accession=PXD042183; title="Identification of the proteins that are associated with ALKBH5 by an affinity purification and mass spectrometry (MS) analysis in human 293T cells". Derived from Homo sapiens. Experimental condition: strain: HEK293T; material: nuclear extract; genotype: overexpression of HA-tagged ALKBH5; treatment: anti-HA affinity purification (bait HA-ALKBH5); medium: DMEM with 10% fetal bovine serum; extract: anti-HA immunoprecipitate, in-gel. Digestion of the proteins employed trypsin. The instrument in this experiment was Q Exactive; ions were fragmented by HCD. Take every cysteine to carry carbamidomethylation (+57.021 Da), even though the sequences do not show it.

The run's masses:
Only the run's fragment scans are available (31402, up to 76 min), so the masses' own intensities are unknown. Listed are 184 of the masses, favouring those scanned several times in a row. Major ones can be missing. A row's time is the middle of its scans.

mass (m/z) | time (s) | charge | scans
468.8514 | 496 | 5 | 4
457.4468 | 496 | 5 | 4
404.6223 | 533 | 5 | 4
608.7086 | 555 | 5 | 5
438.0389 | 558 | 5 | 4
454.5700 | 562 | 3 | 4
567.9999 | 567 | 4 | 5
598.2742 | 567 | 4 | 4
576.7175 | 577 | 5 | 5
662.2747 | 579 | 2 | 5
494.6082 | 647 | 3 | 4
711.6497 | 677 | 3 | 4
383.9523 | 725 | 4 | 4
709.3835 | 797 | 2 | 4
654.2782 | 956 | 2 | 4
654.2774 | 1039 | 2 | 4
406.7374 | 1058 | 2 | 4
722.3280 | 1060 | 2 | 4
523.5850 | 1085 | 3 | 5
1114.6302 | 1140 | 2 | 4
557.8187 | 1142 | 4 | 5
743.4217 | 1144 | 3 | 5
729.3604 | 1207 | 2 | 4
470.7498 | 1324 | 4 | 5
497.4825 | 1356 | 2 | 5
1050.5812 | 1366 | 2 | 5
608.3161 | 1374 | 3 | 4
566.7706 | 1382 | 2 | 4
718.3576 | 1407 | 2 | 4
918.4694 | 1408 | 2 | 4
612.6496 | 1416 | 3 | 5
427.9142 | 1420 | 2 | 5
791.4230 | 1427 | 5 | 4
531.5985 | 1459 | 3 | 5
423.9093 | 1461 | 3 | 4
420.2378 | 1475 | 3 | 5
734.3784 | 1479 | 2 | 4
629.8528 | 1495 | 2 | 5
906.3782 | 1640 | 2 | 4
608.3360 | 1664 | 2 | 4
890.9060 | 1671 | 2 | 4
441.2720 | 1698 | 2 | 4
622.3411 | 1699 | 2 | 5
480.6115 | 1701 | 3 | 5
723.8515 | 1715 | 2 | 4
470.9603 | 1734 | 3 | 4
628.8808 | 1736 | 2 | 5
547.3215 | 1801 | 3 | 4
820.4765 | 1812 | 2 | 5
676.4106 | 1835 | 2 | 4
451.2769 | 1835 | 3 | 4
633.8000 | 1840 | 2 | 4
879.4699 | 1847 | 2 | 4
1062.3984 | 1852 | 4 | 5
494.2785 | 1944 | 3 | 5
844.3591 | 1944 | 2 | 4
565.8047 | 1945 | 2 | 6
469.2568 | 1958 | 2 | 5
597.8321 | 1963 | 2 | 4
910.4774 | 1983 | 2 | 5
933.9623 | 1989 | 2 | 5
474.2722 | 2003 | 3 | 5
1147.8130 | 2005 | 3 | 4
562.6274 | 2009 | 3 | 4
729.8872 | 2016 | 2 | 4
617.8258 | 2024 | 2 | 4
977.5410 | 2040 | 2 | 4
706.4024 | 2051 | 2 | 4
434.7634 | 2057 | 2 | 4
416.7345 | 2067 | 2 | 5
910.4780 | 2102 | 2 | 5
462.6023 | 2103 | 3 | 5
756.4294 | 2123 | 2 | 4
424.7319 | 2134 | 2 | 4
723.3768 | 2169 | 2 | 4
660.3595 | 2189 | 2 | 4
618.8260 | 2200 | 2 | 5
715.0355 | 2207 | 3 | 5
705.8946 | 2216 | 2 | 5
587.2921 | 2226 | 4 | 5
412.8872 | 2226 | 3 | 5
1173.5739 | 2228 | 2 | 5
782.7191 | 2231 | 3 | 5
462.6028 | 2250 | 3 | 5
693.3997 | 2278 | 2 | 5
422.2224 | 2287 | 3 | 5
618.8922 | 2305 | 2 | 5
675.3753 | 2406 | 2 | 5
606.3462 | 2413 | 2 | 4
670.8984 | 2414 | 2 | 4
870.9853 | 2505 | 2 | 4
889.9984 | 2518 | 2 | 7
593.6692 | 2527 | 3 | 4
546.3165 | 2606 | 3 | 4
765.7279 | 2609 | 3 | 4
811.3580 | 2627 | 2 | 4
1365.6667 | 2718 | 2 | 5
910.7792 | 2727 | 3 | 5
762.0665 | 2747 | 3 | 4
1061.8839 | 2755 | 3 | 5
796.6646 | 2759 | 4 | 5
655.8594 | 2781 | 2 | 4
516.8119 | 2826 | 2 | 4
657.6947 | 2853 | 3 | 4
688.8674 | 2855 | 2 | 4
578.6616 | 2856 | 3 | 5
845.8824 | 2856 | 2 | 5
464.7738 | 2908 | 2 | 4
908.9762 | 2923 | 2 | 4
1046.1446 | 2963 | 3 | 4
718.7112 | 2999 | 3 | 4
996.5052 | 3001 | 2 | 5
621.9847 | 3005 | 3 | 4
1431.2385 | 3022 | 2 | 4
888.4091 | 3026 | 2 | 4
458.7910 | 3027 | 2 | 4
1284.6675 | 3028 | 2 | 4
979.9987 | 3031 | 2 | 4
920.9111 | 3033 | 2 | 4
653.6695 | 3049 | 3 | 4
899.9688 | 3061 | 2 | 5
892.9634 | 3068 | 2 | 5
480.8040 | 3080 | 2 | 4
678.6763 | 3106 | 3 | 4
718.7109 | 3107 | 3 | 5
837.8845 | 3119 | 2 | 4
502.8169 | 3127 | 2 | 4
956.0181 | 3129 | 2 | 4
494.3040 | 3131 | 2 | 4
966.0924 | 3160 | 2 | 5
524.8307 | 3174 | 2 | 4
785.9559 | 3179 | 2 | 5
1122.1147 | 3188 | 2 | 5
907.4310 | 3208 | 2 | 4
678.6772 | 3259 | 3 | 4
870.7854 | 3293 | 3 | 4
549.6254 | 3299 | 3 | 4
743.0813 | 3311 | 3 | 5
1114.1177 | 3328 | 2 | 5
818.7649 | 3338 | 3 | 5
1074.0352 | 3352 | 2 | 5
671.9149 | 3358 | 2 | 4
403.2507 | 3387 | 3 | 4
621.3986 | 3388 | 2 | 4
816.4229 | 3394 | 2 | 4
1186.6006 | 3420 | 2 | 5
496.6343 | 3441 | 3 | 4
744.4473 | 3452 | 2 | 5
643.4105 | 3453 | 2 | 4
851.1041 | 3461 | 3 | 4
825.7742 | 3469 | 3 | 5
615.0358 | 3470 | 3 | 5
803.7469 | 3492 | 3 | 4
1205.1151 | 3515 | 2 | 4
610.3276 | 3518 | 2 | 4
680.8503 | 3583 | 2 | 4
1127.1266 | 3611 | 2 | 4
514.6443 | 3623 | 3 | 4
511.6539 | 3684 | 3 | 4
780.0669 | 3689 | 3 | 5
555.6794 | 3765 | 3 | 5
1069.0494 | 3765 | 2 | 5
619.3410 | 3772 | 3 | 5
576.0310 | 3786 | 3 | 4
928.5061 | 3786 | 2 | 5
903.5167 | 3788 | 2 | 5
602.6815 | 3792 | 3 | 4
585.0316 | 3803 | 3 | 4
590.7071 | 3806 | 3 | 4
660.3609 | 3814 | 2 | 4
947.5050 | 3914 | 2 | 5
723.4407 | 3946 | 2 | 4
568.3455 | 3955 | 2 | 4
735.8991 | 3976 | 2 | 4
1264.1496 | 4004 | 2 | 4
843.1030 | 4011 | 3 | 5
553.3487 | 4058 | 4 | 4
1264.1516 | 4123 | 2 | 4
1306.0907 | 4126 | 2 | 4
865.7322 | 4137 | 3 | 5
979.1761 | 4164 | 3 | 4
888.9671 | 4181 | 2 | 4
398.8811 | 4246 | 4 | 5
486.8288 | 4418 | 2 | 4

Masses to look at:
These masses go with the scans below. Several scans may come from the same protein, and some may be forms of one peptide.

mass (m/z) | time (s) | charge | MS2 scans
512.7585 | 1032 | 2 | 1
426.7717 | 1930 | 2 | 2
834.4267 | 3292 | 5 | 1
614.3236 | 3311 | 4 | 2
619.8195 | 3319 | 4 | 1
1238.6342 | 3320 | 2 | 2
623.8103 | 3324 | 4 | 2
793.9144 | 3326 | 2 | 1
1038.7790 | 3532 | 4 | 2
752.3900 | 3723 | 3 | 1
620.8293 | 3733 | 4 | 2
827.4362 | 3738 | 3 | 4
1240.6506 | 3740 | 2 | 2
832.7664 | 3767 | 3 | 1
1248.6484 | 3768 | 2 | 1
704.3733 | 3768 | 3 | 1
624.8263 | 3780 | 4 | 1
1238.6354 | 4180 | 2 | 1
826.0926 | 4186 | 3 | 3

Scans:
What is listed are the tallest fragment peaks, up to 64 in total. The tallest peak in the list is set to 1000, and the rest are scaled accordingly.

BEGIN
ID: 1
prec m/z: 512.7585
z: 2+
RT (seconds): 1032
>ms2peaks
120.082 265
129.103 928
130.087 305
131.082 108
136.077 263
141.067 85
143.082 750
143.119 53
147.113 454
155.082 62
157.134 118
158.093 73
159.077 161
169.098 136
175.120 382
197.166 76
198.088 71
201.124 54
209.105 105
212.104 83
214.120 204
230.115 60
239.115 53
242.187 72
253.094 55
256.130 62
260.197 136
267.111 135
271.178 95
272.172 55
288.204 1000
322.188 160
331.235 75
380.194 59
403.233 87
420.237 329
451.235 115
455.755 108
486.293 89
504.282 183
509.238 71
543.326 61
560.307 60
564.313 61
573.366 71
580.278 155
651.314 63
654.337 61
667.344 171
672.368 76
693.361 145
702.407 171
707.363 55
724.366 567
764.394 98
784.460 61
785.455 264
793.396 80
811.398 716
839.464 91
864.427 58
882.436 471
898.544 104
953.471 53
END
Ions assigned:
- 131.08: int(AS-CO)
- 136.08: immonium Y
- 141.07: int(AS-H2O)
- 143.08: b(2)
- 158.09: y(1)-NH3
- 159.08: int(AS)
- 175.12: y(1)
- 212.10: int(AAS-H2O)
- 214.12: b(3)
- 230.12: int(AAS)
- 271.18: y(2)-NH3
- 288.20: y(2)
- 403.23: y(3)
- 504.28: y(4)
- 667.34: y(5)
- 724.37: y(6)
- 811.40: y(7)
- 864.43: y(8)-H2O
- 882.44: y(8)
- 953.47: y(9)
Likeliest peptide: AAASGYTDLR, 99%
Source protein: RNA demethylase ALKBH5 (ALKBH5, Q6P6C2)
Likely co-fragmented peptide: LAHEIEALK/2 at m/z 512.30, with y(1) 147.11, y(2) 260.20, b(3) 322.19, y(3) 331.24, b(4) 451.24, b(5) 564.31, y(5) 573.37, b(6) 693.36, y(6) 702.41, b(7) 764.39, y(7) 839.46

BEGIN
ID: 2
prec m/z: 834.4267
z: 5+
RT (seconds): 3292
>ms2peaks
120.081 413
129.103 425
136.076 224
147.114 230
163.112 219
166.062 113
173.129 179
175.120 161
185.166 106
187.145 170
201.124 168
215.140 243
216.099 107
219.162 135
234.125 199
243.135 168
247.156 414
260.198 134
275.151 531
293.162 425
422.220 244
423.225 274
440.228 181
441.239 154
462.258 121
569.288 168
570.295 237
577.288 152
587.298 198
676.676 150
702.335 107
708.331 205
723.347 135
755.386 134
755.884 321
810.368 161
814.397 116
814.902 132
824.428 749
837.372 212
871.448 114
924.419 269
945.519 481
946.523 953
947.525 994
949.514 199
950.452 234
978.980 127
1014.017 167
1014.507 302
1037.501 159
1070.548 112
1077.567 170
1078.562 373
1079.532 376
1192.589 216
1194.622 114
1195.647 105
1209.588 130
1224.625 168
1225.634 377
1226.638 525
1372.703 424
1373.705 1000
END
Ions assigned:
- 120.08: immonium F
- 175.12: y(1)
- 723.35: y(6)
- 810.37: y(7)
- 924.42: y(8)
- 1037.50: y(9)
- 1209.59: y(11)
Likeliest peptide: AALPSHVVTM[Oxidation]LDNFPTNLHPMSQLSAAVTALNSESNFAR, 45%; else AALPSHVVTMLDNFPTNLHPM[Oxidation]SQLSAAVTALNSESNFAR, 15%; else anything else, 40%
Source protein: Citrate synthase, mitochondrial (CS, O75390), if the peptide is right

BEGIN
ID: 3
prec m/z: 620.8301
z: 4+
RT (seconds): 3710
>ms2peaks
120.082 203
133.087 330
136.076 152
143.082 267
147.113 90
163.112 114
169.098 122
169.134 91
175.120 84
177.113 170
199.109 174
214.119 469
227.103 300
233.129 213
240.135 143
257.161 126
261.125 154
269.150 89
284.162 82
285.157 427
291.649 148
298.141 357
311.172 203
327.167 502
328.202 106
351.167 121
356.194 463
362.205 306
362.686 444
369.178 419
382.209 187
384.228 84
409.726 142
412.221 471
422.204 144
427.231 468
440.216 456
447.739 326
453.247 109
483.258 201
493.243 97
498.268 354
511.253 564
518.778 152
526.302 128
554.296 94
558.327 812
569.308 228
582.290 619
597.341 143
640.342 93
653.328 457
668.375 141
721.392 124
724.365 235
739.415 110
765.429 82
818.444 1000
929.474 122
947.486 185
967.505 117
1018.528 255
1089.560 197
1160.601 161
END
Ions assigned:
- 136.08: immonium Y
- 143.08: int(AA)
- 147.11: y(1)
- 199.11: a(2)
- 214.12: int(AAA)
- 227.10: b(2)
- 233.13: int(PY-CO)
- 257.16: y(3)-H2O
- 261.13: int(PY)
- 284.16: int(PVS)
- 285.16: int(AAAA)
- 298.14: b(3)
- 351.17: b(4)-H2O
- 362.21: y(4)
- 369.18: b(4)
- 409.73: y(8) 2+
- 412.22: a(5)
- 422.20: b(5)-H2O
- 440.22: b(5)
- 483.26: a(6)
- 493.24: b(6)-H2O
- 511.25: b(6)
- 554.30: a(7)
- 558.33: y(6)
- 582.29: b(7)
- 653.33: b(8)
- 721.39: y(7)
- 724.37: b(9)
- 818.44: y(8)
- 929.47: y(9)-H2O
- 947.49: y(9)
- 1018.53: y(10)
- 1089.56: y(11)
- 1160.60: y(12)
Likeliest peptide: [Delta:H(2)C(2)]-EAAAAAAAAVAAAAAAAAAAEPYPVSGAK, 90%
Source protein: RNA demethylase ALKBH5 (ALKBH5, Q6P6C2)

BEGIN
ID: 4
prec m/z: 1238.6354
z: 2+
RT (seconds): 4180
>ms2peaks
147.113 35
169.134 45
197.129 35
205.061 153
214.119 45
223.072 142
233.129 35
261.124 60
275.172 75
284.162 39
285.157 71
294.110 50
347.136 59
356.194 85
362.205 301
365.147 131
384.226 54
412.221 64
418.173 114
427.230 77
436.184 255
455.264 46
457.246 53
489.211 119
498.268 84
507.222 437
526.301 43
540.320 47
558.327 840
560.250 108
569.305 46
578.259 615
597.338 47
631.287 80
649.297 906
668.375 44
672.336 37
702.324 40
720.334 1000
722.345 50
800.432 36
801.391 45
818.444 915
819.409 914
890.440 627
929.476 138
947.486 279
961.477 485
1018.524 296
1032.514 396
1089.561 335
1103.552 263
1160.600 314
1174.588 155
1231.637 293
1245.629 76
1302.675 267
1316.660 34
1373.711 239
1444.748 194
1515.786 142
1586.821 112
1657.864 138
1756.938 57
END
Compared with scan 3, the neutral mass is about 4.04 Da lighter. The peaks in common include scan 3's y(1), y(4), y(6), y(8), y(9), y(10), y(11) and y(12). Shifted by that mass: scan 3's b(2) to 223.07, b(3) to 294.11, b(4) to 365.15, b(5) to 436.18, b(6) to 507.22.
Ions assigned:
- 147.11: y(1)
- 169.13: int(PV-CO)
- 197.13: int(PV)
- 205.06: b(2)-H2O
- 214.12: int(AAA)
- 223.07: b(2)
- 233.13: int(PY-CO)
- 261.12: int(PY)
- 275.17: y(3)
- 284.16: int(PVS)
- 285.16: int(AAAA)
- 294.11: b(3)
- 347.14: b(4)-H2O
- 362.21: y(4)
- 365.15: b(4)
- 412.22: int(PVSGA)
- 418.17: b(5)-H2O
- 436.18: b(5)
- 457.25: int(PYPV)
- 489.21: b(6)-H2O
- 507.22: b(6)
- 540.32: y(6)-H2O
- 558.33: y(6)
- 560.25: b(7)-H2O
- 578.26: b(7)
- 631.29: b(8)-H2O
- 649.30: b(8)
- 702.32: b(9)-H2O
- 720.33: b(9)
- 800.43: y(8)-H2O
- 801.39: b(10)-H2O
- 818.44: y(8)
- 819.41: b(10)
- 890.44: b(11)
- 929.48: y(9)-H2O
- 947.49: y(9)
- 961.48: b(12)
- 1018.52: y(10)
- 1032.51: b(13)
- 1089.56: y(11)
- 1103.55: b(14)
- 1160.60: y(12)
- 1174.59: b(15)
- 1231.64: y(13)
- 1245.63: b(16)
- 1302.68: y(14)
- 1316.66: b(17)
- 1373.71: y(15)
- 1444.75: y(16)
- 1515.79: y(17)
- 1586.82: y(18)
- 1657.86: y(19)
- 1756.94: y(20)
Likeliest peptide: EAAAAAAAAVAAAAAAAAAAEPYPVSGAK, carrying a sodium ion in place of a proton (+21.982 Da) at an undetermined site, 80%; else AEAAAAAAAVAAAAAAAAAAEPYPVSGAK with a sodium ion in place of a proton (+21.982 Da); the site is not settled, 5%
Source protein: RNA demethylase ALKBH5 (ALKBH5, Q6P6C2), if the peptide is right

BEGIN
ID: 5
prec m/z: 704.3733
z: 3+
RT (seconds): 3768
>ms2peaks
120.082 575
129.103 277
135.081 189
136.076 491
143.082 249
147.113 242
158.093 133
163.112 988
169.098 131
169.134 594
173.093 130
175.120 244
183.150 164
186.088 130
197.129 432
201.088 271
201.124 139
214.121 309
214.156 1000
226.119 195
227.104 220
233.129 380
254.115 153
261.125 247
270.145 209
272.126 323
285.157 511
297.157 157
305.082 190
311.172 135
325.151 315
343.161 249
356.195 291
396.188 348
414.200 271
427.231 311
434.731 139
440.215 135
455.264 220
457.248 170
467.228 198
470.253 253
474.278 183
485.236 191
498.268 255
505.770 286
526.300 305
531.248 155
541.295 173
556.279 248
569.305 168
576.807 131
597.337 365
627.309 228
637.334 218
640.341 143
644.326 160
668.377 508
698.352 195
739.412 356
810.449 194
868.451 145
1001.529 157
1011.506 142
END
Ions assigned:
- 136.08: immonium Y
- 173.09: a(2)
- 197.13: y(2)-H2O
- 201.09: b(2)
- 214.12: int(AAA)
- 254.12: b(3)-H2O
- 272.13: b(3)
- 285.16: int(AAAA)
- 325.15: b(4)-H2O
- 343.16: b(4)
- 396.19: b(5)-H2O
- 414.20: b(5)
- 457.25: y(4)-H2O
- 467.23: b(6)-H2O
- 485.24: b(6)
- 556.28: b(7)
- 627.31: b(8)
- 698.35: b(9)
- 868.45: b(11)
Likeliest peptide: EAAAAAAAAVAAAAAAAAAAEPYPV, 90%
Source protein: RNA demethylase ALKBH5 (ALKBH5, Q6P6C2)

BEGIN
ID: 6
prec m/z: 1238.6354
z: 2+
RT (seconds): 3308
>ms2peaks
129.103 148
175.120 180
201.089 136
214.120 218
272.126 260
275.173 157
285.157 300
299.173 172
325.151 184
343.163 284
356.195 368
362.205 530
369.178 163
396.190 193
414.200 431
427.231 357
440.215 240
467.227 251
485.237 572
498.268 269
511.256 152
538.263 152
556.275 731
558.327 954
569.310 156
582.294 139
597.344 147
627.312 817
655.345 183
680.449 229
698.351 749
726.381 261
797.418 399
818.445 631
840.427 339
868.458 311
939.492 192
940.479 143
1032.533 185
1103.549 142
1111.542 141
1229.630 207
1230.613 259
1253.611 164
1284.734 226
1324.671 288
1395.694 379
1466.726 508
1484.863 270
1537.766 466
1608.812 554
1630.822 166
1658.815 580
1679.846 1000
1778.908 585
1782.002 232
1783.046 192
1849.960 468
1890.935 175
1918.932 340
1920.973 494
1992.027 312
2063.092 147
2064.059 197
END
Compared with scan 3, this peptide measures about 4.04 Da lighter. Shared peaks include that scan's y(4), y(6) and y(8).
Ions assigned:
- 129.10: y(1)-H2O
- 201.09: b(2)
- 214.12: int(AAA)
- 272.13: b(3)
- 275.17: y(3)
- 285.16: int(AAAA)
- 325.15: b(4)-H2O
- 343.16: b(4)
- 362.21: y(4)
- 396.19: b(5)-H2O
- 414.20: b(5)
- 467.23: b(6)-H2O
- 485.24: b(6)
- 538.26: b(7)-H2O
- 556.28: b(7)
- 558.33: y(6)
- 627.31: b(8)
- 698.35: b(9)
- 797.42: b(10)
- 818.45: y(8)
- 840.43: y(19) 2+
- 868.46: b(11)
- 939.49: b(12)
- 1111.54: y(11)
- 1229.63: parent-H2O 2+
- 1253.61: y(13)
- 1395.69: y(15)
- 1466.73: y(16)
- 1537.77: y(17)
- 1608.81: y(18)
- 1630.82: a(21)
- 1658.82: b(21)
- 1679.85: y(19)
- 1778.91: y(20)
- 1849.96: y(21)
- 1890.94: a(23)
- 1918.93: b(23)
- 1920.97: y(22)
- 1992.03: y(23)
Likeliest peptide: EAAAAAAAAVAAAAAAAAAAEPYPVSGAK with a sodium ion in place of a proton (+21.982 Da) (unlocalised), 90%
Source protein: RNA demethylase ALKBH5 (ALKBH5, Q6P6C2)

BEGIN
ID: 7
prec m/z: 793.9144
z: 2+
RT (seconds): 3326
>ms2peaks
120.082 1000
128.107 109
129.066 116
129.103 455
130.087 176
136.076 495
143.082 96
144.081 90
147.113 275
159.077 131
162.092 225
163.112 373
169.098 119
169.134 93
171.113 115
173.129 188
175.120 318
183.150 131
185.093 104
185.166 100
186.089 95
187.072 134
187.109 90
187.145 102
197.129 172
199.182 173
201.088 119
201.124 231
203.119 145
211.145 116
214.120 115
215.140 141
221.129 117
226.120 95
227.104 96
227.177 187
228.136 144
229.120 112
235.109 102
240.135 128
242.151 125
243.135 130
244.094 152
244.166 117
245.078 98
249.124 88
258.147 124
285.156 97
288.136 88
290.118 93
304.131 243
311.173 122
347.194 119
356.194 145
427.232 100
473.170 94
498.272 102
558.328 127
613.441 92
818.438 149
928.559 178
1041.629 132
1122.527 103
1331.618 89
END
Relative to scan 3, this peptide measures about 893.48 Da lighter. Shared peaks include scan 3's y(1), y(6) and y(8).
Ions assigned:
- 129.10: y(1)-H2O
- 130.09: y(1)-NH3
- 136.08: immonium Y
- 143.08: b(2)
- 147.11: y(1)
- 201.12: y(2)-NH3
- 214.12: b(3)
- 258.15: y(3)-NH3
- 285.16: b(4)
- 356.19: b(5)
- 427.23: b(6)
- 498.27: b(7)
- 558.33: y(6)
- 818.44: y(8)
Likeliest peptide: AAAAAAAAAEPYPVSGAK, 99%
Source protein: RNA demethylase ALKBH5 (ALKBH5, Q6P6C2)

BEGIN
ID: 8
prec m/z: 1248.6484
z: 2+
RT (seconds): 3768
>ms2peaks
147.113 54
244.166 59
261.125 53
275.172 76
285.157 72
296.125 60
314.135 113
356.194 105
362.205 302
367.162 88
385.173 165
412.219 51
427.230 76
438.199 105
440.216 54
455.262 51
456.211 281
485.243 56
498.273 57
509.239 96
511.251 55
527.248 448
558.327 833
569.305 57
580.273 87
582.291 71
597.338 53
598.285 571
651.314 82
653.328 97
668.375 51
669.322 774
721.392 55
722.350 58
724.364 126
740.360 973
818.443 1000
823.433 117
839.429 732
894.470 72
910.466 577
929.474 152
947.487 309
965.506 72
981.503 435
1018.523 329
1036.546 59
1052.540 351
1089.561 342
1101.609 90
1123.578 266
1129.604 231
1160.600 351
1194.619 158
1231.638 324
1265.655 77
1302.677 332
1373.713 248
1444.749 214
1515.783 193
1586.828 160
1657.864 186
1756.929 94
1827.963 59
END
Against scan 3, this peptide measures about 15.99 Da heavier. The peaks in common include scan 3's y(4), y(6), y(7), y(8), y(9), y(10), y(11) and y(12). Shifted by that mass: scan 3's b(3) to 314.14, b(4) to 385.17, b(5) to 456.21, b(6) to 527.25, b(7) to 598.29.
Ions assigned:
- 147.11: y(1)
- 261.13: int(PY)
- 275.17: y(3)
- 285.16: int(AAAA)
- 296.13: b(3)-H2O
- 314.14: b(3)
- 362.21: y(4)
- 367.16: b(4)-H2O
- 385.17: b(4)
- 412.22: int(PVSGA)
- 438.20: b(5)-H2O
- 456.21: b(5)
- 509.24: b(6)-H2O
- 527.25: b(6)
- 558.33: y(6)
- 580.27: b(7)-H2O
- 598.29: b(7)
- 651.31: b(8)-H2O
- 669.32: b(8)
- 721.39: y(7)
- 722.35: b(9)-H2O
- 740.36: b(9)
- 818.44: y(8)
- 839.43: b(10)
- 910.47: b(11)
- 929.47: y(9)-H2O
- 947.49: y(9)
- 981.50: b(12)
- 1018.52: y(10)
- 1052.54: b(13)
- 1089.56: y(11)
- 1123.58: b(14)
- 1160.60: y(12)
- 1194.62: b(15)
- 1231.64: y(13)
- 1265.66: b(16)
- 1302.68: y(14)
- 1373.71: y(15)
- 1444.75: y(16)
- 1515.78: y(17)
- 1586.83: y(18)
- 1657.86: y(19)
- 1756.93: y(20)
- 1827.96: y(21)
Likeliest peptide: [Acetyl]-EAAAAAAAAVAAAAAAAAAAEPYPVSGAK, 90%
Source protein: RNA demethylase ALKBH5 (ALKBH5, Q6P6C2)

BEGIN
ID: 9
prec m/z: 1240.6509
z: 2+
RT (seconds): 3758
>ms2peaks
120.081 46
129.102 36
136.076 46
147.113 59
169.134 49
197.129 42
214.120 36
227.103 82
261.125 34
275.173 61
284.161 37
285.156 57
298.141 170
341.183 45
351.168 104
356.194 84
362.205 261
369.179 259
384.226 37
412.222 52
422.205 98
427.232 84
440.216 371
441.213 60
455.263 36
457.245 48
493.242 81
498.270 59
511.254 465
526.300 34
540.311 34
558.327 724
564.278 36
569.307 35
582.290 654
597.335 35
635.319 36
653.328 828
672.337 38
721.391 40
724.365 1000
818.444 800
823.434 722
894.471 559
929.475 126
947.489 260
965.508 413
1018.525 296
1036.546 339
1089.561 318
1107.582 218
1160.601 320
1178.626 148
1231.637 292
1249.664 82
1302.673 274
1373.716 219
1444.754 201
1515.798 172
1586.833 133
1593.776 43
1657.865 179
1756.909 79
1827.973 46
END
Same neutral mass as scan 3, at another charge. Recurring here: scan 3's y(4), y(6), y(7), y(8), y(9), y(10), y(11) and y(12).
Ions assigned:
- 129.10: y(1)-H2O
- 136.08: immonium Y
- 147.11: y(1)
- 169.13: int(PV-CO)
- 197.13: int(PV)
- 214.12: int(AAA)
- 227.10: b(2)
- 261.13: int(PY)
- 275.17: y(3)
- 284.16: int(PVS)
- 285.16: int(AAAA)
- 298.14: b(3)
- 341.18: a(4)
- 351.17: b(4)-H2O
- 362.21: y(4)
- 369.18: b(4)
- 412.22: a(5)
- 422.21: b(5)-H2O
- 440.22: b(5)
- 457.25: int(PYPV)
- 493.24: b(6)-H2O
- 511.25: b(6)
- 540.31: y(6)-H2O
- 558.33: y(6)
- 564.28: b(7)-H2O
- 582.29: b(7)
- 635.32: b(8)-H2O
- 653.33: b(8)
- 721.39: y(7)
- 724.37: b(9)
- 818.44: y(8)
- 823.43: b(10)
- 894.47: b(11)
- 929.48: y(9)-H2O
- 947.49: y(9)
- 965.51: b(12)
- 1018.53: y(10)
- 1036.55: b(13)
- 1089.56: y(11)
- 1107.58: b(14)
- 1160.60: y(12)
- 1178.63: b(15)
- 1231.64: y(13)
- 1249.66: b(16)
- 1302.67: y(14)
- 1373.72: y(15)
- 1444.75: y(16)
- 1515.80: y(17)
- 1586.83: y(18)
- 1657.87: y(19)
- 1827.97: y(21)
Likeliest peptide: [Delta:H(2)C(2)]-EAAAAAAAAVAAAAAAAAAAEPYPVSGAK, 90%
Source protein: RNA demethylase ALKBH5 (ALKBH5, Q6P6C2)

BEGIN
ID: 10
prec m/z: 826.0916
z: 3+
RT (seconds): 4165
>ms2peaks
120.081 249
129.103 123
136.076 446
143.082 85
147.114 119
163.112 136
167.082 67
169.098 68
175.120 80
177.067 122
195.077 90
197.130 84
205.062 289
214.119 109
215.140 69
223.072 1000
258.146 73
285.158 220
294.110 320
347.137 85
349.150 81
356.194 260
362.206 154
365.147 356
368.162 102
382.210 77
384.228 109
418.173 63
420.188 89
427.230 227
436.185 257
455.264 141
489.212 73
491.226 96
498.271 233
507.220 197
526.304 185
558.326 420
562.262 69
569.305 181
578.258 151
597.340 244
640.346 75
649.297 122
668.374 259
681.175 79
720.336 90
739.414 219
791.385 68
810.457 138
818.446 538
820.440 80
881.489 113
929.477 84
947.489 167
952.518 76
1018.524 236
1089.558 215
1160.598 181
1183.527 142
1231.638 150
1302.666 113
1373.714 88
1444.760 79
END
The same neutral mass as scan 6, at another charge, but 14 min later. A modification may sit on another residue here, which would move the fragments between the two sites. Recurring here: scan 6's y(4), y(6) and y(8).
Ions assigned:
- 129.10: y(1)-H2O
- 136.08: immonium Y
- 143.08: int(AA)
- 147.11: y(1)
- 195.08: a(2)
- 197.13: int(PV)
- 205.06: b(2)-H2O
- 214.12: int(AAA)
- 223.07: b(2)
- 258.15: y(3)-NH3
- 285.16: int(AAAA)
- 294.11: b(3)
- 347.14: b(4)-H2O
- 362.21: y(4)
- 365.15: b(4)
- 418.17: b(5)-H2O
- 436.19: b(5)
- 489.21: b(6)-H2O
- 507.22: b(6)
- 558.33: y(6)
- 578.26: b(7)
- 649.30: b(8)
- 720.34: b(9)
- 818.45: y(8)
- 820.44: y(19)-H2O 2+
- 929.48: y(9)-H2O
- 947.49: y(9)
- 1018.52: y(10)
- 1089.56: y(11)
- 1160.60: y(12)
- 1231.64: y(13)
- 1302.67: y(14)
- 1373.71: y(15)
- 1444.76: y(16)
Likeliest peptide: EAAAAAAAAVAAAAAAAAAAEPYPVSGAK with a sodium ion in place of a proton (+21.982 Da); the site is not settled, 90%
Source protein: RNA demethylase ALKBH5 (ALKBH5, Q6P6C2)

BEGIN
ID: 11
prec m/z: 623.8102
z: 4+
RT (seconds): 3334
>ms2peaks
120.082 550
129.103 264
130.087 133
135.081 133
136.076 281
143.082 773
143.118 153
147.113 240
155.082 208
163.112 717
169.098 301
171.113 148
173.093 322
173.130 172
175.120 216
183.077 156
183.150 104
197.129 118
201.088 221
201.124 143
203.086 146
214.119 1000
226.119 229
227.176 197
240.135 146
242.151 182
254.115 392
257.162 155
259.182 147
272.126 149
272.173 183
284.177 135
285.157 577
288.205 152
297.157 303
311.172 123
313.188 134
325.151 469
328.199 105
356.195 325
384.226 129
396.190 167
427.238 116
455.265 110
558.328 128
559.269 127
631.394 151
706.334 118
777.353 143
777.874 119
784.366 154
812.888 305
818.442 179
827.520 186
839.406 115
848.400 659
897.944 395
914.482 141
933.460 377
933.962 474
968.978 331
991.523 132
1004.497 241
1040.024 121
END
Against scan 8, the neutral mass is about 4.07 Da lighter. The peaks in common include that scan's y(1), y(6) and y(8).
Ions assigned:
- 129.10: y(1)-H2O
- 130.09: y(1)-NH3
- 136.08: immonium Y
- 147.11: y(1)
- 173.09: a(2)
- 183.08: b(2)-H2O
- 201.09: b(2)
- 201.12: y(2)-NH3
- 214.12: int(AAA)
- 242.15: int(AAV)
- 254.12: b(3)-H2O
- 257.16: y(3)-H2O
- 272.13: b(3)
- 285.16: int(AAAA)
- 313.19: int(AAAV)
- 325.15: b(4)-H2O
- 396.19: b(5)-H2O
- 558.33: y(6)
- 706.33: y(15) 2+
- 812.89: y(18) 2+
- 818.44: y(8)
- 839.41: y(19)-H2O 2+
- 848.40: y(19) 2+
- 897.94: y(20) 2+
- 933.46: y(21) 2+
- 933.96: y(21) 2+ iso1
- 968.98: y(22) 2+
- 1004.50: y(23) 2+
- 1040.02: y(24) 2+
Likeliest peptide: EAAAAAAAAVAAAAAAAAAAEPYPVSGAK and a calcium ion in place of two protons (+37.947 Da), position not fixed by the fragments, 90%
Source protein: RNA demethylase ALKBH5 (ALKBH5, Q6P6C2)

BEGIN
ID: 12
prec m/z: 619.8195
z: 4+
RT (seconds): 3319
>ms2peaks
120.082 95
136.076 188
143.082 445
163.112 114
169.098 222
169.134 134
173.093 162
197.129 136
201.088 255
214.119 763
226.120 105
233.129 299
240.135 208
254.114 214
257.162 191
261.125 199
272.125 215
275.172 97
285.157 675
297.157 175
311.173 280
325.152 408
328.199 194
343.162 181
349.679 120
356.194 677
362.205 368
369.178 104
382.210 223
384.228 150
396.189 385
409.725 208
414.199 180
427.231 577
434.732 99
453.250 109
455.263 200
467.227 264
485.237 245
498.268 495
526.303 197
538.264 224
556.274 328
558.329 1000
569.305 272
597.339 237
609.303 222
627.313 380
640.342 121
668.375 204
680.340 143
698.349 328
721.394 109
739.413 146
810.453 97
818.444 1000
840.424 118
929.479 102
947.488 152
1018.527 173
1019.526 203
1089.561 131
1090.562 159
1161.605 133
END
The same neutral mass and time as scan 6, whose b(7), b(8), b(9), y(3), y(4), y(6), y(8) and y(19) 2+ are here too. So it is probably the same peptide, though this scan can't settle it alone.
Ions assigned: no assignments
Likeliest peptide: no reliable match

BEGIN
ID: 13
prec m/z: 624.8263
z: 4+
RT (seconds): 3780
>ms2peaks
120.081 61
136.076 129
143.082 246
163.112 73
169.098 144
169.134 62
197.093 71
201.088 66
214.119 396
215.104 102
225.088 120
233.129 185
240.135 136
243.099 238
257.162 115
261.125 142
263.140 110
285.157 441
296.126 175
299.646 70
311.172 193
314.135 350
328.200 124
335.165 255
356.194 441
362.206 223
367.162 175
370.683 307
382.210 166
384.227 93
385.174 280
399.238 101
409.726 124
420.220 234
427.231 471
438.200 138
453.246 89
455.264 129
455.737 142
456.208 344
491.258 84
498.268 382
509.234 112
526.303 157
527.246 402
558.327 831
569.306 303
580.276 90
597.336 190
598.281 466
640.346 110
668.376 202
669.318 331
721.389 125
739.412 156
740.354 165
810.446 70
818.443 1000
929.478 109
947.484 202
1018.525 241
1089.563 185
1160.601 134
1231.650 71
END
The same neutral mass as scan 8, at another charge and at about the same time. Recurring here: scan 8's y(6), y(7), y(8), y(9), y(10), y(11), y(12) and y(13).
Ions assigned:
- 136.08: immonium Y
- 143.08: int(AA)
- 201.09: int(AE)
- 214.12: int(AAA)
- 215.10: a(2)
- 225.09: b(2)-H2O
- 233.13: int(PY-CO)
- 243.10: b(2)
- 257.16: y(3)-H2O
- 261.13: int(PY)
- 285.16: int(AAAA)
- 296.13: b(3)-H2O
- 314.14: b(3)
- 362.21: y(4)
- 367.16: b(4)-H2O
- 385.17: b(4)
- 409.73: y(8) 2+
- 438.20: b(5)-H2O
- 456.21: b(5)
- 509.23: b(6)-H2O
- 527.25: b(6)
- 558.33: y(6)
- 580.28: b(7)-H2O
- 598.28: b(7)
- 669.32: b(8)
- 721.39: y(7)
- 740.35: b(9)
- 818.44: y(8)
- 929.48: y(9)-H2O
- 947.48: y(9)
- 1018.53: y(10)
- 1089.56: y(11)
- 1160.60: y(12)
- 1231.65: y(13)
Likeliest peptide: [Acetyl]-EAAAAAAAAVAAAAAAAAAAEPYPVSGAK, 85%; else anything else, 15%
Source protein: RNA demethylase ALKBH5 (ALKBH5, Q6P6C2)

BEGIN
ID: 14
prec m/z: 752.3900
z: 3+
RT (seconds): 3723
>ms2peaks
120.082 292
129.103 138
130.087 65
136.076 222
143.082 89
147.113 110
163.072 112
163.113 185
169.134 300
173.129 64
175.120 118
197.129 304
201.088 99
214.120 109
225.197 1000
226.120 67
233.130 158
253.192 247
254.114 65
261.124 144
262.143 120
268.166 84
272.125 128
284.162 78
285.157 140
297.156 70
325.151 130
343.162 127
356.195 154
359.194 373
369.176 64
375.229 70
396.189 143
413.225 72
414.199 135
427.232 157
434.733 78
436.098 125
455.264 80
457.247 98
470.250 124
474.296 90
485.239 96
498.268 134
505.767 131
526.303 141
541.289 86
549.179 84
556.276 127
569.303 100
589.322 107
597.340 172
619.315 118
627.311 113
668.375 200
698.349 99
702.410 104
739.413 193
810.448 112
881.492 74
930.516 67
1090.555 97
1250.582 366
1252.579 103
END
Against scan 5, this peptide measures about 144.05 Da heavier. Recurring here: scan 5's b(2), b(3), b(4), b(5), b(6), b(7), b(8) and b(9).
Ions assigned:
- 136.08: immonium Y
- 163.07: y(2)
- 201.09: b(2)
- 214.12: int(AAA)
- 254.11: b(3)-H2O
- 262.14: y(3)
- 272.13: b(3)
- 284.16: int(PVS)
- 285.16: int(AAAA)
- 325.15: b(4)-H2O
- 343.16: b(4)
- 359.19: y(4)
- 369.18: int(AAEP)
- 396.19: b(5)-H2O
- 414.20: b(5)
- 457.25: int(PYPV)
- 485.24: b(6)
- 556.28: b(7)
- 619.32: y(6)
- 627.31: b(8)
- 698.35: b(9)
Likeliest peptide: EAAAAAAAAVAAAAAAAAAAEPYPVSG, 90%
Source protein: RNA demethylase ALKBH5 (ALKBH5, Q6P6C2)

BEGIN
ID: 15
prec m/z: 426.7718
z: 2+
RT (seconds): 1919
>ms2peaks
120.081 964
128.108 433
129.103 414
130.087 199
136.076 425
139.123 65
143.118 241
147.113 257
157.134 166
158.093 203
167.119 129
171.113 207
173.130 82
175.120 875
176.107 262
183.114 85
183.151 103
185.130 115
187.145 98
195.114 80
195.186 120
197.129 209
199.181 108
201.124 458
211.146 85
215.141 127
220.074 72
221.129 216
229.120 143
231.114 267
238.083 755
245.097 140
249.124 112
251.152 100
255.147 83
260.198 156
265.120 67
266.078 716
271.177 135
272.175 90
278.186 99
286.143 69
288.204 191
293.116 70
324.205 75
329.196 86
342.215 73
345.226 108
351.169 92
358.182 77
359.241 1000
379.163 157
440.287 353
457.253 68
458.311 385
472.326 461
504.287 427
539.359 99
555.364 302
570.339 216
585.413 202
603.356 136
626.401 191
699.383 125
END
Ions assigned:
- 158.09: y(1)-NH3
- 173.13: a(2)
- 175.12: y(1)
- 183.11: b(2)-H2O
- 201.12: b(2)
- 271.18: y(2)-NH3
- 278.19: y(5) 2+
- 288.20: y(2)
- 458.31: y(4)
- 555.36: y(5)
Likeliest peptide: SLPPGLLR, 95%
Source protein: cGMP-inhibited 3',5'-cyclic phosphodiesterase 3A (PDE3A, Q14432)

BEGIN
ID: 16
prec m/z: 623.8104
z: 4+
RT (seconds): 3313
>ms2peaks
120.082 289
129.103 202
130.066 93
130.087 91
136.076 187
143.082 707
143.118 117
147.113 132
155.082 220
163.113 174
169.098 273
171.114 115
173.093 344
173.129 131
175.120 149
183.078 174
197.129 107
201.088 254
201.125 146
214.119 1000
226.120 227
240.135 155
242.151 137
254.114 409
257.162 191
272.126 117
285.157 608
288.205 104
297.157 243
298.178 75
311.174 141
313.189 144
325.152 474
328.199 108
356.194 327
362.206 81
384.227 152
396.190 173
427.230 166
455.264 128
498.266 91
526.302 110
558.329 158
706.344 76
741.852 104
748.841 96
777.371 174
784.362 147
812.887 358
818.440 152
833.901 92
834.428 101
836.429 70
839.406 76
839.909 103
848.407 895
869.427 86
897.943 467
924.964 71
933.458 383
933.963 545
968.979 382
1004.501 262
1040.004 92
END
The same precursor as scan 11 and at about the same time. Recurring here: that scan's y(6), y(8), y(18) 2+, y(19) 2+, y(20) 2+, y(21) 2+, y(22) 2+ and y(23) 2+.
Ions assigned:
- 129.10: y(1)-H2O
- 130.09: y(1)-NH3
- 136.08: immonium Y
- 143.08: int(AA)
- 143.12: int(AV-CO)
- 147.11: y(1)
- 171.11: int(AV)
- 173.09: a(2)
- 183.08: b(2)-H2O
- 197.13: int(PV)
- 201.09: b(2)
- 201.13: y(2)-NH3
- 214.12: int(AAA)
- 242.15: int(AAV)
- 254.11: b(3)-H2O
- 257.16: y(3)-H2O
- 272.13: b(3)
- 285.16: int(AAAA)
- 313.19: int(AAAV)
- 325.15: b(4)-H2O
- 362.21: y(4)
- 396.19: b(5)-H2O
- 558.33: y(6)
- 741.85: y(16) 2+
- 777.37: y(17) 2+
- 812.89: y(18) 2+
- 818.44: y(8)
- 839.41: y(19)-H2O 2+
- 839.91: y(19)-H2O 2+ iso1
- 848.41: y(19) 2+
- 897.94: y(20) 2+
- 933.46: y(21) 2+
- 933.96: y(21) 2+ iso1
- 968.98: y(22) 2+
- 1004.50: y(23) 2+
Likeliest peptide: EAAAAAAAAVAAAAAAAAAAEPYPVSGAK plus a calcium ion in place of two protons (+37.947 Da), site not determined, 90%
Source protein: RNA demethylase ALKBH5 (ALKBH5, Q6P6C2)

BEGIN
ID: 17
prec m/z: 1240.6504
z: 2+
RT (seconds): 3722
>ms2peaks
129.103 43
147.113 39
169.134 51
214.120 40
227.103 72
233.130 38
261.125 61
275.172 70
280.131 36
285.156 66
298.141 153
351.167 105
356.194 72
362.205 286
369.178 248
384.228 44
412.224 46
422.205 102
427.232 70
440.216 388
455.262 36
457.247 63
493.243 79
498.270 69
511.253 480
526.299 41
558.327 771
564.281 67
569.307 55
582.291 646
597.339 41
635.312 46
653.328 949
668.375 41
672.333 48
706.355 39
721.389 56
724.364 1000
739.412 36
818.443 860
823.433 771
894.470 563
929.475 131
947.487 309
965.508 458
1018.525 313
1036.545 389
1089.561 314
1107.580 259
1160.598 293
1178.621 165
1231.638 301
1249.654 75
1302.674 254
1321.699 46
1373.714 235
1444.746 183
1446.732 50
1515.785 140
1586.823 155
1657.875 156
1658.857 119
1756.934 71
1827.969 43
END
The same precursor as scan 9. Recurring here: scan 9's y(13), y(14), y(15), y(16), y(17), y(18), y(19) and y(21).
Ions assigned:
- 129.10: y(1)-H2O
- 147.11: y(1)
- 214.12: int(AAA)
- 227.10: b(2)
- 233.13: int(PY-CO)
- 261.13: int(PY)
- 275.17: y(3)
- 280.13: b(3)-H2O
- 285.16: int(AAAA)
- 298.14: b(3)
- 351.17: b(4)-H2O
- 362.21: y(4)
- 369.18: b(4)
- 412.22: a(5)
- 422.21: b(5)-H2O
- 440.22: b(5)
- 457.25: int(PYPV)
- 493.24: b(6)-H2O
- 511.25: b(6)
- 558.33: y(6)
- 564.28: b(7)-H2O
- 582.29: b(7)
- 635.31: b(8)-H2O
- 653.33: b(8)
- 706.36: b(9)-H2O
- 721.39: y(7)
- 724.36: b(9)
- 818.44: y(8)
- 823.43: b(10)
- 894.47: b(11)
- 929.48: y(9)-H2O
- 947.49: y(9)
- 965.51: b(12)
- 1018.53: y(10)
- 1036.55: b(13)
- 1089.56: y(11)
- 1107.58: b(14)
- 1160.60: y(12)
- 1178.62: b(15)
- 1231.64: y(13)
- 1249.65: b(16)
- 1302.67: y(14)
- 1373.71: y(15)
- 1444.75: y(16)
- 1515.79: y(17)
- 1586.82: y(18)
- 1657.88: y(19)
- 1756.93: y(20)
- 1827.97: y(21)
Likeliest peptide: [Delta:H(2)C(2)]-EAAAAAAAAVAAAAAAAAAAEPYPVSGAK, 90%
Source protein: RNA demethylase ALKBH5 (ALKBH5, Q6P6C2)

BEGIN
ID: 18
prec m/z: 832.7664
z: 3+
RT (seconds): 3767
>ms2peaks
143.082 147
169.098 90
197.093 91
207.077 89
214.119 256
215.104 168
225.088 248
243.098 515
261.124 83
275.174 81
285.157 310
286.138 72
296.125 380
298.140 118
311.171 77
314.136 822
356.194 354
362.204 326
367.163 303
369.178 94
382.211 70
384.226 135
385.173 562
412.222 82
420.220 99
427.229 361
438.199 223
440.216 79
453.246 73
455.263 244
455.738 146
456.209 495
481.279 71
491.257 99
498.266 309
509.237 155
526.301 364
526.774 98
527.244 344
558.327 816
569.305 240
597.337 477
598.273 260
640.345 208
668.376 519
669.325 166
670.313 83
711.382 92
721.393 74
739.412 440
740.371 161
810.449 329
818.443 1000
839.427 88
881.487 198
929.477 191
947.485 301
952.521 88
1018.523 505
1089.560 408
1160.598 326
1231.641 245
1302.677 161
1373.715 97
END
Same neutral mass as scan 13, at another charge and at about the same time. The peaks in common include scan 13's y(6), y(7), y(8), y(9), y(10), y(11), y(12) and y(13).
Ions assigned:
- 143.08: int(AA)
- 214.12: int(AAA)
- 215.10: a(2)
- 225.09: b(2)-H2O
- 243.10: b(2)
- 261.12: int(PY)
- 275.17: y(3)
- 285.16: int(AAAA)
- 286.14: a(3)
- 296.13: b(3)-H2O
- 298.14: int(AEP)
- 314.14: b(3)
- 362.20: y(4)
- 367.16: b(4)-H2O
- 369.18: int(AAEP)
- 385.17: b(4)
- 412.22: int(PVSGA)
- 438.20: b(5)-H2O
- 456.21: b(5)
- 509.24: b(6)-H2O
- 527.24: b(6)
- 558.33: y(6)
- 669.33: b(8)
- 721.39: y(7)
- 818.44: y(8)
- 839.43: b(10)
- 929.48: y(9)-H2O
- 947.49: y(9)
- 1018.52: y(10)
- 1089.56: y(11)
- 1160.60: y(12)
- 1231.64: y(13)
- 1302.68: y(14)
- 1373.72: y(15)
Likeliest peptide: [Acetyl]-EAAAAAAAAVAAAAAAAAAAEPYPVSGAK, 90%
Source protein: RNA demethylase ALKBH5 (ALKBH5, Q6P6C2)

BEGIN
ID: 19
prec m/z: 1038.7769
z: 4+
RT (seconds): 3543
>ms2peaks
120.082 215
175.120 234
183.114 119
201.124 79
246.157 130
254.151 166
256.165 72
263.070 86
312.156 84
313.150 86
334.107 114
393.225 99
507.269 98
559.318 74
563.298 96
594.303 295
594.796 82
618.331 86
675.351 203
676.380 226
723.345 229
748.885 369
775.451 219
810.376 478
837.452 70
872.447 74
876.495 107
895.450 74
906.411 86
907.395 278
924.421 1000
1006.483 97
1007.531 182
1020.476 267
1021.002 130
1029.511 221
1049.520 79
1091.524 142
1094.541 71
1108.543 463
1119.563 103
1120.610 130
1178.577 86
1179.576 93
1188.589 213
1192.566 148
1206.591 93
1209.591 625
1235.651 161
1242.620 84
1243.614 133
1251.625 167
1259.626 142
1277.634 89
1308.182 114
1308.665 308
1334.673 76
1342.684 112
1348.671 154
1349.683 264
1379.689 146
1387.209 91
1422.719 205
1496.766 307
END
Ions assigned:
- 120.08: immonium F
- 175.12: y(1)
- 183.11: int(VT-H2O)
- 201.12: int(VT)
- 246.16: y(2)
- 256.17: b(3)
- 313.15: int(PTN)
- 393.23: y(3)
- 507.27: y(4)
- 563.30: int(PTNLH)
- 594.30: y(5)
- 618.33: b(12) 2+
- 675.35: b(13) 2+
- 676.38: b(7)
- 723.35: y(6)
- 748.89: b(14) 2+
- 775.45: b(8)
- 810.38: y(7)
- 872.45: b(24) 3+
- 876.50: b(9)
- 906.41: y(8)-H2O
- 907.40: y(8)-NH3
- 924.42: y(8)
- 1007.53: b(10)
- 1020.48: y(9)-NH3
- 1091.52: y(10)-NH3
- 1108.54: y(10)
- 1178.58: b(22)-H2O 2+
- 1192.57: y(11)-NH3
- 1209.59: y(11)
- 1235.65: b(12)
- 1242.62: b(23)-H2O 2+
- 1251.63: b(23) 2+
- 1308.67: y(12)
- 1342.68: b(25)-H2O 2+
- 1349.68: b(13)
- 1379.69: y(13)
- 1387.21: b(26) 2+
- 1422.72: b(27) 2+
- 1496.77: b(14)
Likeliest peptide: AALPSHVVTMLDNFPTNLHPMSQLSAAVTALNSESNFAR, 99%
Source protein: Citrate synthase, mitochondrial (CS, O75390)

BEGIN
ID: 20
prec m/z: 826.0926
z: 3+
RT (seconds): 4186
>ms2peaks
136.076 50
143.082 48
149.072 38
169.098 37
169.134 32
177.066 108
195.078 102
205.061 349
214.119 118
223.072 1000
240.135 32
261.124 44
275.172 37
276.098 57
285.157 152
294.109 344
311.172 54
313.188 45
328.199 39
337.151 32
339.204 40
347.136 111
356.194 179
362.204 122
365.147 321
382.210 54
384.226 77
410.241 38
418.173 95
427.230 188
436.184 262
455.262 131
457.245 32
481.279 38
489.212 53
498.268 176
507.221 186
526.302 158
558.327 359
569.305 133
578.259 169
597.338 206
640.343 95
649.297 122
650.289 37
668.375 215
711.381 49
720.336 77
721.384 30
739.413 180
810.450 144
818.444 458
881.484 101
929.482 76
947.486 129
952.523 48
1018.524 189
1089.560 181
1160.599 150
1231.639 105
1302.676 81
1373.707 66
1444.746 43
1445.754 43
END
Same neutral mass as scan 6, at another charge, but 15 min later. A modification may sit on another residue here, which would move the fragments between the two sites. Recurring here: scan 6's y(3), y(4), y(6) and y(8).
Ions assigned:
- 136.08: immonium Y
- 143.08: int(AA)
- 195.08: a(2)
- 205.06: b(2)-H2O
- 214.12: int(AAA)
- 223.07: b(2)
- 261.12: int(PY)
- 275.17: y(3)
- 276.10: b(3)-H2O
- 285.16: int(AAAA)
- 294.11: b(3)
- 313.19: int(AAAV)
- 337.15: a(4)
- 347.14: b(4)-H2O
- 362.20: y(4)
- 365.15: b(4)
- 418.17: b(5)-H2O
- 436.18: b(5)
- 457.25: int(PYPV)
- 489.21: b(6)-H2O
- 507.22: b(6)
- 558.33: y(6)
- 578.26: b(7)
- 649.30: b(8)
- 720.34: b(9)
- 721.38: y(7)
- 818.44: y(8)
- 929.48: y(9)-H2O
- 947.49: y(9)
- 1018.52: y(10)
- 1089.56: y(11)
- 1160.60: y(12)
- 1231.64: y(13)
- 1302.68: y(14)
- 1373.71: y(15)
- 1444.75: y(16)
- 1445.75: y(16) iso1
Likeliest peptide: EAAAAAAAAVAAAAAAAAAAEPYPVSGAK plus a sodium ion in place of a proton (+21.982 Da), site not determined, 90%
Source protein: RNA demethylase ALKBH5 (ALKBH5, Q6P6C2)

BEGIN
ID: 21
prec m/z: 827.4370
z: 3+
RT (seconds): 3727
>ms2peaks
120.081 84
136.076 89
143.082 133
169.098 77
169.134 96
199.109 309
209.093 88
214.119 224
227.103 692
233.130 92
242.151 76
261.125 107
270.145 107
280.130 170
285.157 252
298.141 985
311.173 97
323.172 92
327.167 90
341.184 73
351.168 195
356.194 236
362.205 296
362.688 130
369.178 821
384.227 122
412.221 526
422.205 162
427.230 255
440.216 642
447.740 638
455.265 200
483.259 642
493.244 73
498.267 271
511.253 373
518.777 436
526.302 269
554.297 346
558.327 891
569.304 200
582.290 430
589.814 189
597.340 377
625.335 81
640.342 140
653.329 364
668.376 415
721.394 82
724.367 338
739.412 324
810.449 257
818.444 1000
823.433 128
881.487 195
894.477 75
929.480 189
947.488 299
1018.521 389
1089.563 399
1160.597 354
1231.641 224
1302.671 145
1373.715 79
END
The same neutral mass as scan 9, at another charge. The peaks in common include that scan's y(8), y(9), y(10), y(11), y(12), y(13), y(14) and y(15).
Ions assigned:
- 136.08: immonium Y
- 143.08: int(AA)
- 199.11: a(2)
- 209.09: b(2)-H2O
- 214.12: int(AAA)
- 227.10: b(2)
- 233.13: int(PY-CO)
- 242.15: int(AAV)
- 261.13: int(PY)
- 270.15: a(3)
- 280.13: b(3)-H2O
- 285.16: int(AAAA)
- 298.14: b(3)
- 341.18: a(4)
- 351.17: b(4)-H2O
- 362.21: y(4)
- 369.18: b(4)
- 412.22: a(5)
- 422.21: b(5)-H2O
- 440.22: b(5)
- 483.26: a(6)
- 493.24: b(6)-H2O
- 511.25: b(6)
- 554.30: a(7)
- 558.33: y(6)
- 582.29: b(7)
- 625.34: a(8)
- 653.33: b(8)
- 721.39: y(7)
- 724.37: b(9)
- 818.44: y(8)
- 823.43: b(10)
- 894.48: b(11)
- 929.48: y(9)-H2O
- 947.49: y(9)
- 1018.52: y(10)
- 1089.56: y(11)
- 1160.60: y(12)
- 1231.64: y(13)
- 1302.67: y(14)
- 1373.72: y(15)
Likeliest peptide: [Delta:H(2)C(2)]-EAAAAAAAAVAAAAAAAAAAEPYPVSGAK, 90%
Source protein: RNA demethylase ALKBH5 (ALKBH5, Q6P6C2)

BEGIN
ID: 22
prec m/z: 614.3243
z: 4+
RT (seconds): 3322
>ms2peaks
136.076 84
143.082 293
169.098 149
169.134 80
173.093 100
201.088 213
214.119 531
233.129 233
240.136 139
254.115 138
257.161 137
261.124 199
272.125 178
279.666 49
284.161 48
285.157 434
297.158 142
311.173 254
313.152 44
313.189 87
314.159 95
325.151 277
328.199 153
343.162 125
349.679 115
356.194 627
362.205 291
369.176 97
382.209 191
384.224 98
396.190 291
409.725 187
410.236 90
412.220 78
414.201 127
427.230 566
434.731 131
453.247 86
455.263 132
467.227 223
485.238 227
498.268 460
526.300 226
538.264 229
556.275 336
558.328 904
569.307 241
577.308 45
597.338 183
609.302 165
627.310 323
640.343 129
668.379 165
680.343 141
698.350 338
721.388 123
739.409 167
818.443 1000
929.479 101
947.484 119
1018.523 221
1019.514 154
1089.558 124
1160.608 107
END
Against scan 10, this peptide measures about 21.98 Da lighter. The peaks in common include scan 10's y(4), y(6), y(8), y(9), y(10), y(11) and y(12). Moved by the same mass: scan 10's b(2) to 201.09, b(3) to 272.13, b(4) to 343.16, b(5) to 414.20, b(6) to 485.24.
Ions assigned:
- 136.08: immonium Y
- 143.08: int(AA)
- 173.09: a(2)
- 201.09: b(2)
- 214.12: int(AAA)
- 233.13: int(PY-CO)
- 254.12: b(3)-H2O
- 257.16: y(3)-H2O
- 261.12: int(PY)
- 272.13: b(3)
- 279.67: y(6) 2+
- 284.16: int(PVS)
- 285.16: int(AAAA)
- 313.19: int(AAAV)
- 325.15: b(4)-H2O
- 343.16: b(4)
- 362.21: y(4)
- 369.18: int(AAEP)
- 396.19: b(5)-H2O
- 409.73: y(8) 2+
- 412.22: int(PVSGA)
- 414.20: b(5)
- 467.23: b(6)-H2O
- 485.24: b(6)
- 538.26: b(7)-H2O
- 556.28: b(7)
- 558.33: y(6)
- 609.30: b(8)-H2O
- 627.31: b(8)
- 680.34: b(9)-H2O
- 698.35: b(9)
- 721.39: y(7)
- 818.44: y(8)
- 929.48: y(9)-H2O
- 947.48: y(9)
- 1018.52: y(10)
- 1089.56: y(11)
- 1160.61: y(12)
Likeliest peptide: EAAAAAAAAVAAAAAAAAAAEPYPVSGAK, 99%
Source protein: RNA demethylase ALKBH5 (ALKBH5, Q6P6C2)

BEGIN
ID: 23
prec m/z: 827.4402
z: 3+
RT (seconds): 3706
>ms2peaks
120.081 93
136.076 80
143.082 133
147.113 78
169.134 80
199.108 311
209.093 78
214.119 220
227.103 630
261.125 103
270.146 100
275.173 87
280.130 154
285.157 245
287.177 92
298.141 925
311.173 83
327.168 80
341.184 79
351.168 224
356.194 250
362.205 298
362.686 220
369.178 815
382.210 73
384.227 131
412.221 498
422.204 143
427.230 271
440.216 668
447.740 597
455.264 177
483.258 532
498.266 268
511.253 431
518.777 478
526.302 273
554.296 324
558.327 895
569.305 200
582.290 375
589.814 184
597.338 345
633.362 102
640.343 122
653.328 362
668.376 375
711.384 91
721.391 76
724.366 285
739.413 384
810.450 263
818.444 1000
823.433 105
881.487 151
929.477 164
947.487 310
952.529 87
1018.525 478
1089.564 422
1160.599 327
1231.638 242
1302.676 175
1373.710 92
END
Same neutral mass as scan 3, at another charge and at about the same time. Shared peaks include that scan's y(4), y(6), y(7), y(8), y(9), y(10), y(11) and y(12).
Ions assigned:
- 136.08: immonium Y
- 143.08: int(AA)
- 147.11: y(1)
- 199.11: a(2)
- 209.09: b(2)-H2O
- 214.12: int(AAA)
- 227.10: b(2)
- 261.13: int(PY)
- 270.15: a(3)
- 275.17: y(3)
- 280.13: b(3)-H2O
- 285.16: int(AAAA)
- 298.14: b(3)
- 341.18: a(4)
- 351.17: b(4)-H2O
- 362.21: y(4)
- 369.18: b(4)
- 412.22: a(5)
- 422.20: b(5)-H2O
- 440.22: b(5)
- 483.26: a(6)
- 511.25: b(6)
- 554.30: a(7)
- 558.33: y(6)
- 582.29: b(7)
- 653.33: b(8)
- 721.39: y(7)
- 724.37: b(9)
- 818.44: y(8)
- 823.43: b(10)
- 929.48: y(9)-H2O
- 947.49: y(9)
- 1018.53: y(10)
- 1089.56: y(11)
- 1160.60: y(12)
- 1231.64: y(13)
- 1302.68: y(14)
- 1373.71: y(15)
Likeliest peptide: [Delta:H(2)C(2)]-EAAAAAAAAVAAAAAAAAAAEPYPVSGAK, 90%
Source protein: RNA demethylase ALKBH5 (ALKBH5, Q6P6C2)

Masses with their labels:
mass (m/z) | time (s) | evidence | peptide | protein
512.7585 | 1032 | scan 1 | AAASGYTDLR | ALKBH5
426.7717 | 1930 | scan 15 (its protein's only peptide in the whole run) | SLPPGLLR | PDE3A (rests on one peptide)
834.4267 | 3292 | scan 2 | AALPSHVVTM[Oxidation]LDNFPTNLHPMSQLSAAVTALNSESNFAR (only a guess) | CS, if the peptide is right
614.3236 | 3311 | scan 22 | EAAAAAAAAVAAAAAAAAAAEPYPVSGAK | ALKBH5
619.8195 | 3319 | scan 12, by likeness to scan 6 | EAAAAAAAAVAAAAAAAAAAEPYPVSGAK with a sodium ion in place of a proton (+21.982 Da) (unlocalised) | ALKBH5
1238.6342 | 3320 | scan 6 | EAAAAAAAAVAAAAAAAAAAEPYPVSGAK plus a sodium ion in place of a proton (+21.982 Da), site not determined | ALKBH5
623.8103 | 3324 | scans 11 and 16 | EAAAAAAAAVAAAAAAAAAAEPYPVSGAK and a calcium ion in place of two protons (+37.947 Da), position not fixed by the fragments | ALKBH5
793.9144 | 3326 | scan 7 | AAAAAAAAAEPYPVSGAK | ALKBH5
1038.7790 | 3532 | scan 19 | AALPSHVVTMLDNFPTNLHPMSQLSAAVTALNSESNFAR | CS
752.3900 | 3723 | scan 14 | EAAAAAAAAVAAAAAAAAAAEPYPVSG | ALKBH5
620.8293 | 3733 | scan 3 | [Delta:H(2)C(2)]-EAAAAAAAAVAAAAAAAAAAEPYPVSGAK | ALKBH5
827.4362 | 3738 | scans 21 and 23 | [Delta:H(2)C(2)]-EAAAAAAAAVAAAAAAAAAAEPYPVSGAK | ALKBH5
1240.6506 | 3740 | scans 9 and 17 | [Delta:H(2)C(2)]-EAAAAAAAAVAAAAAAAAAAEPYPVSGAK | ALKBH5
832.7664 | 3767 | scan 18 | [Acetyl]-EAAAAAAAAVAAAAAAAAAAEPYPVSGAK | ALKBH5
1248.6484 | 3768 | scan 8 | [Acetyl]-EAAAAAAAAVAAAAAAAAAAEPYPVSGAK | ALKBH5
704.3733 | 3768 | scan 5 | EAAAAAAAAVAAAAAAAAAAEPYPV | ALKBH5
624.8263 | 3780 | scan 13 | [Acetyl]-EAAAAAAAAVAAAAAAAAAAEPYPVSGAK | ALKBH5
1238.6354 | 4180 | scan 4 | EAAAAAAAAVAAAAAAAAAAEPYPVSGAK plus a sodium ion in place of a proton (+21.982 Da), site not determined (uncertain) | ALKBH5, if the peptide is right
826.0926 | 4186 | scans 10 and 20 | EAAAAAAAAVAAAAAAAAAAEPYPVSGAK, carrying a sodium ion in place of a proton (+21.982 Da) at an undetermined site | ALKBH5

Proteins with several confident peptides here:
- Scans 1, 3, 5, 6, 7, 8, 9, 10, 11, 13, 14, 16, 17, 18, 20, 21, 22 and 23: 5 peptides of RNA demethylase ALKBH5 (ALKBH5, Q6P6C2). These scans cover residues 2-11 and 29-57 of its 394 residues. Scan 4 may belong here too.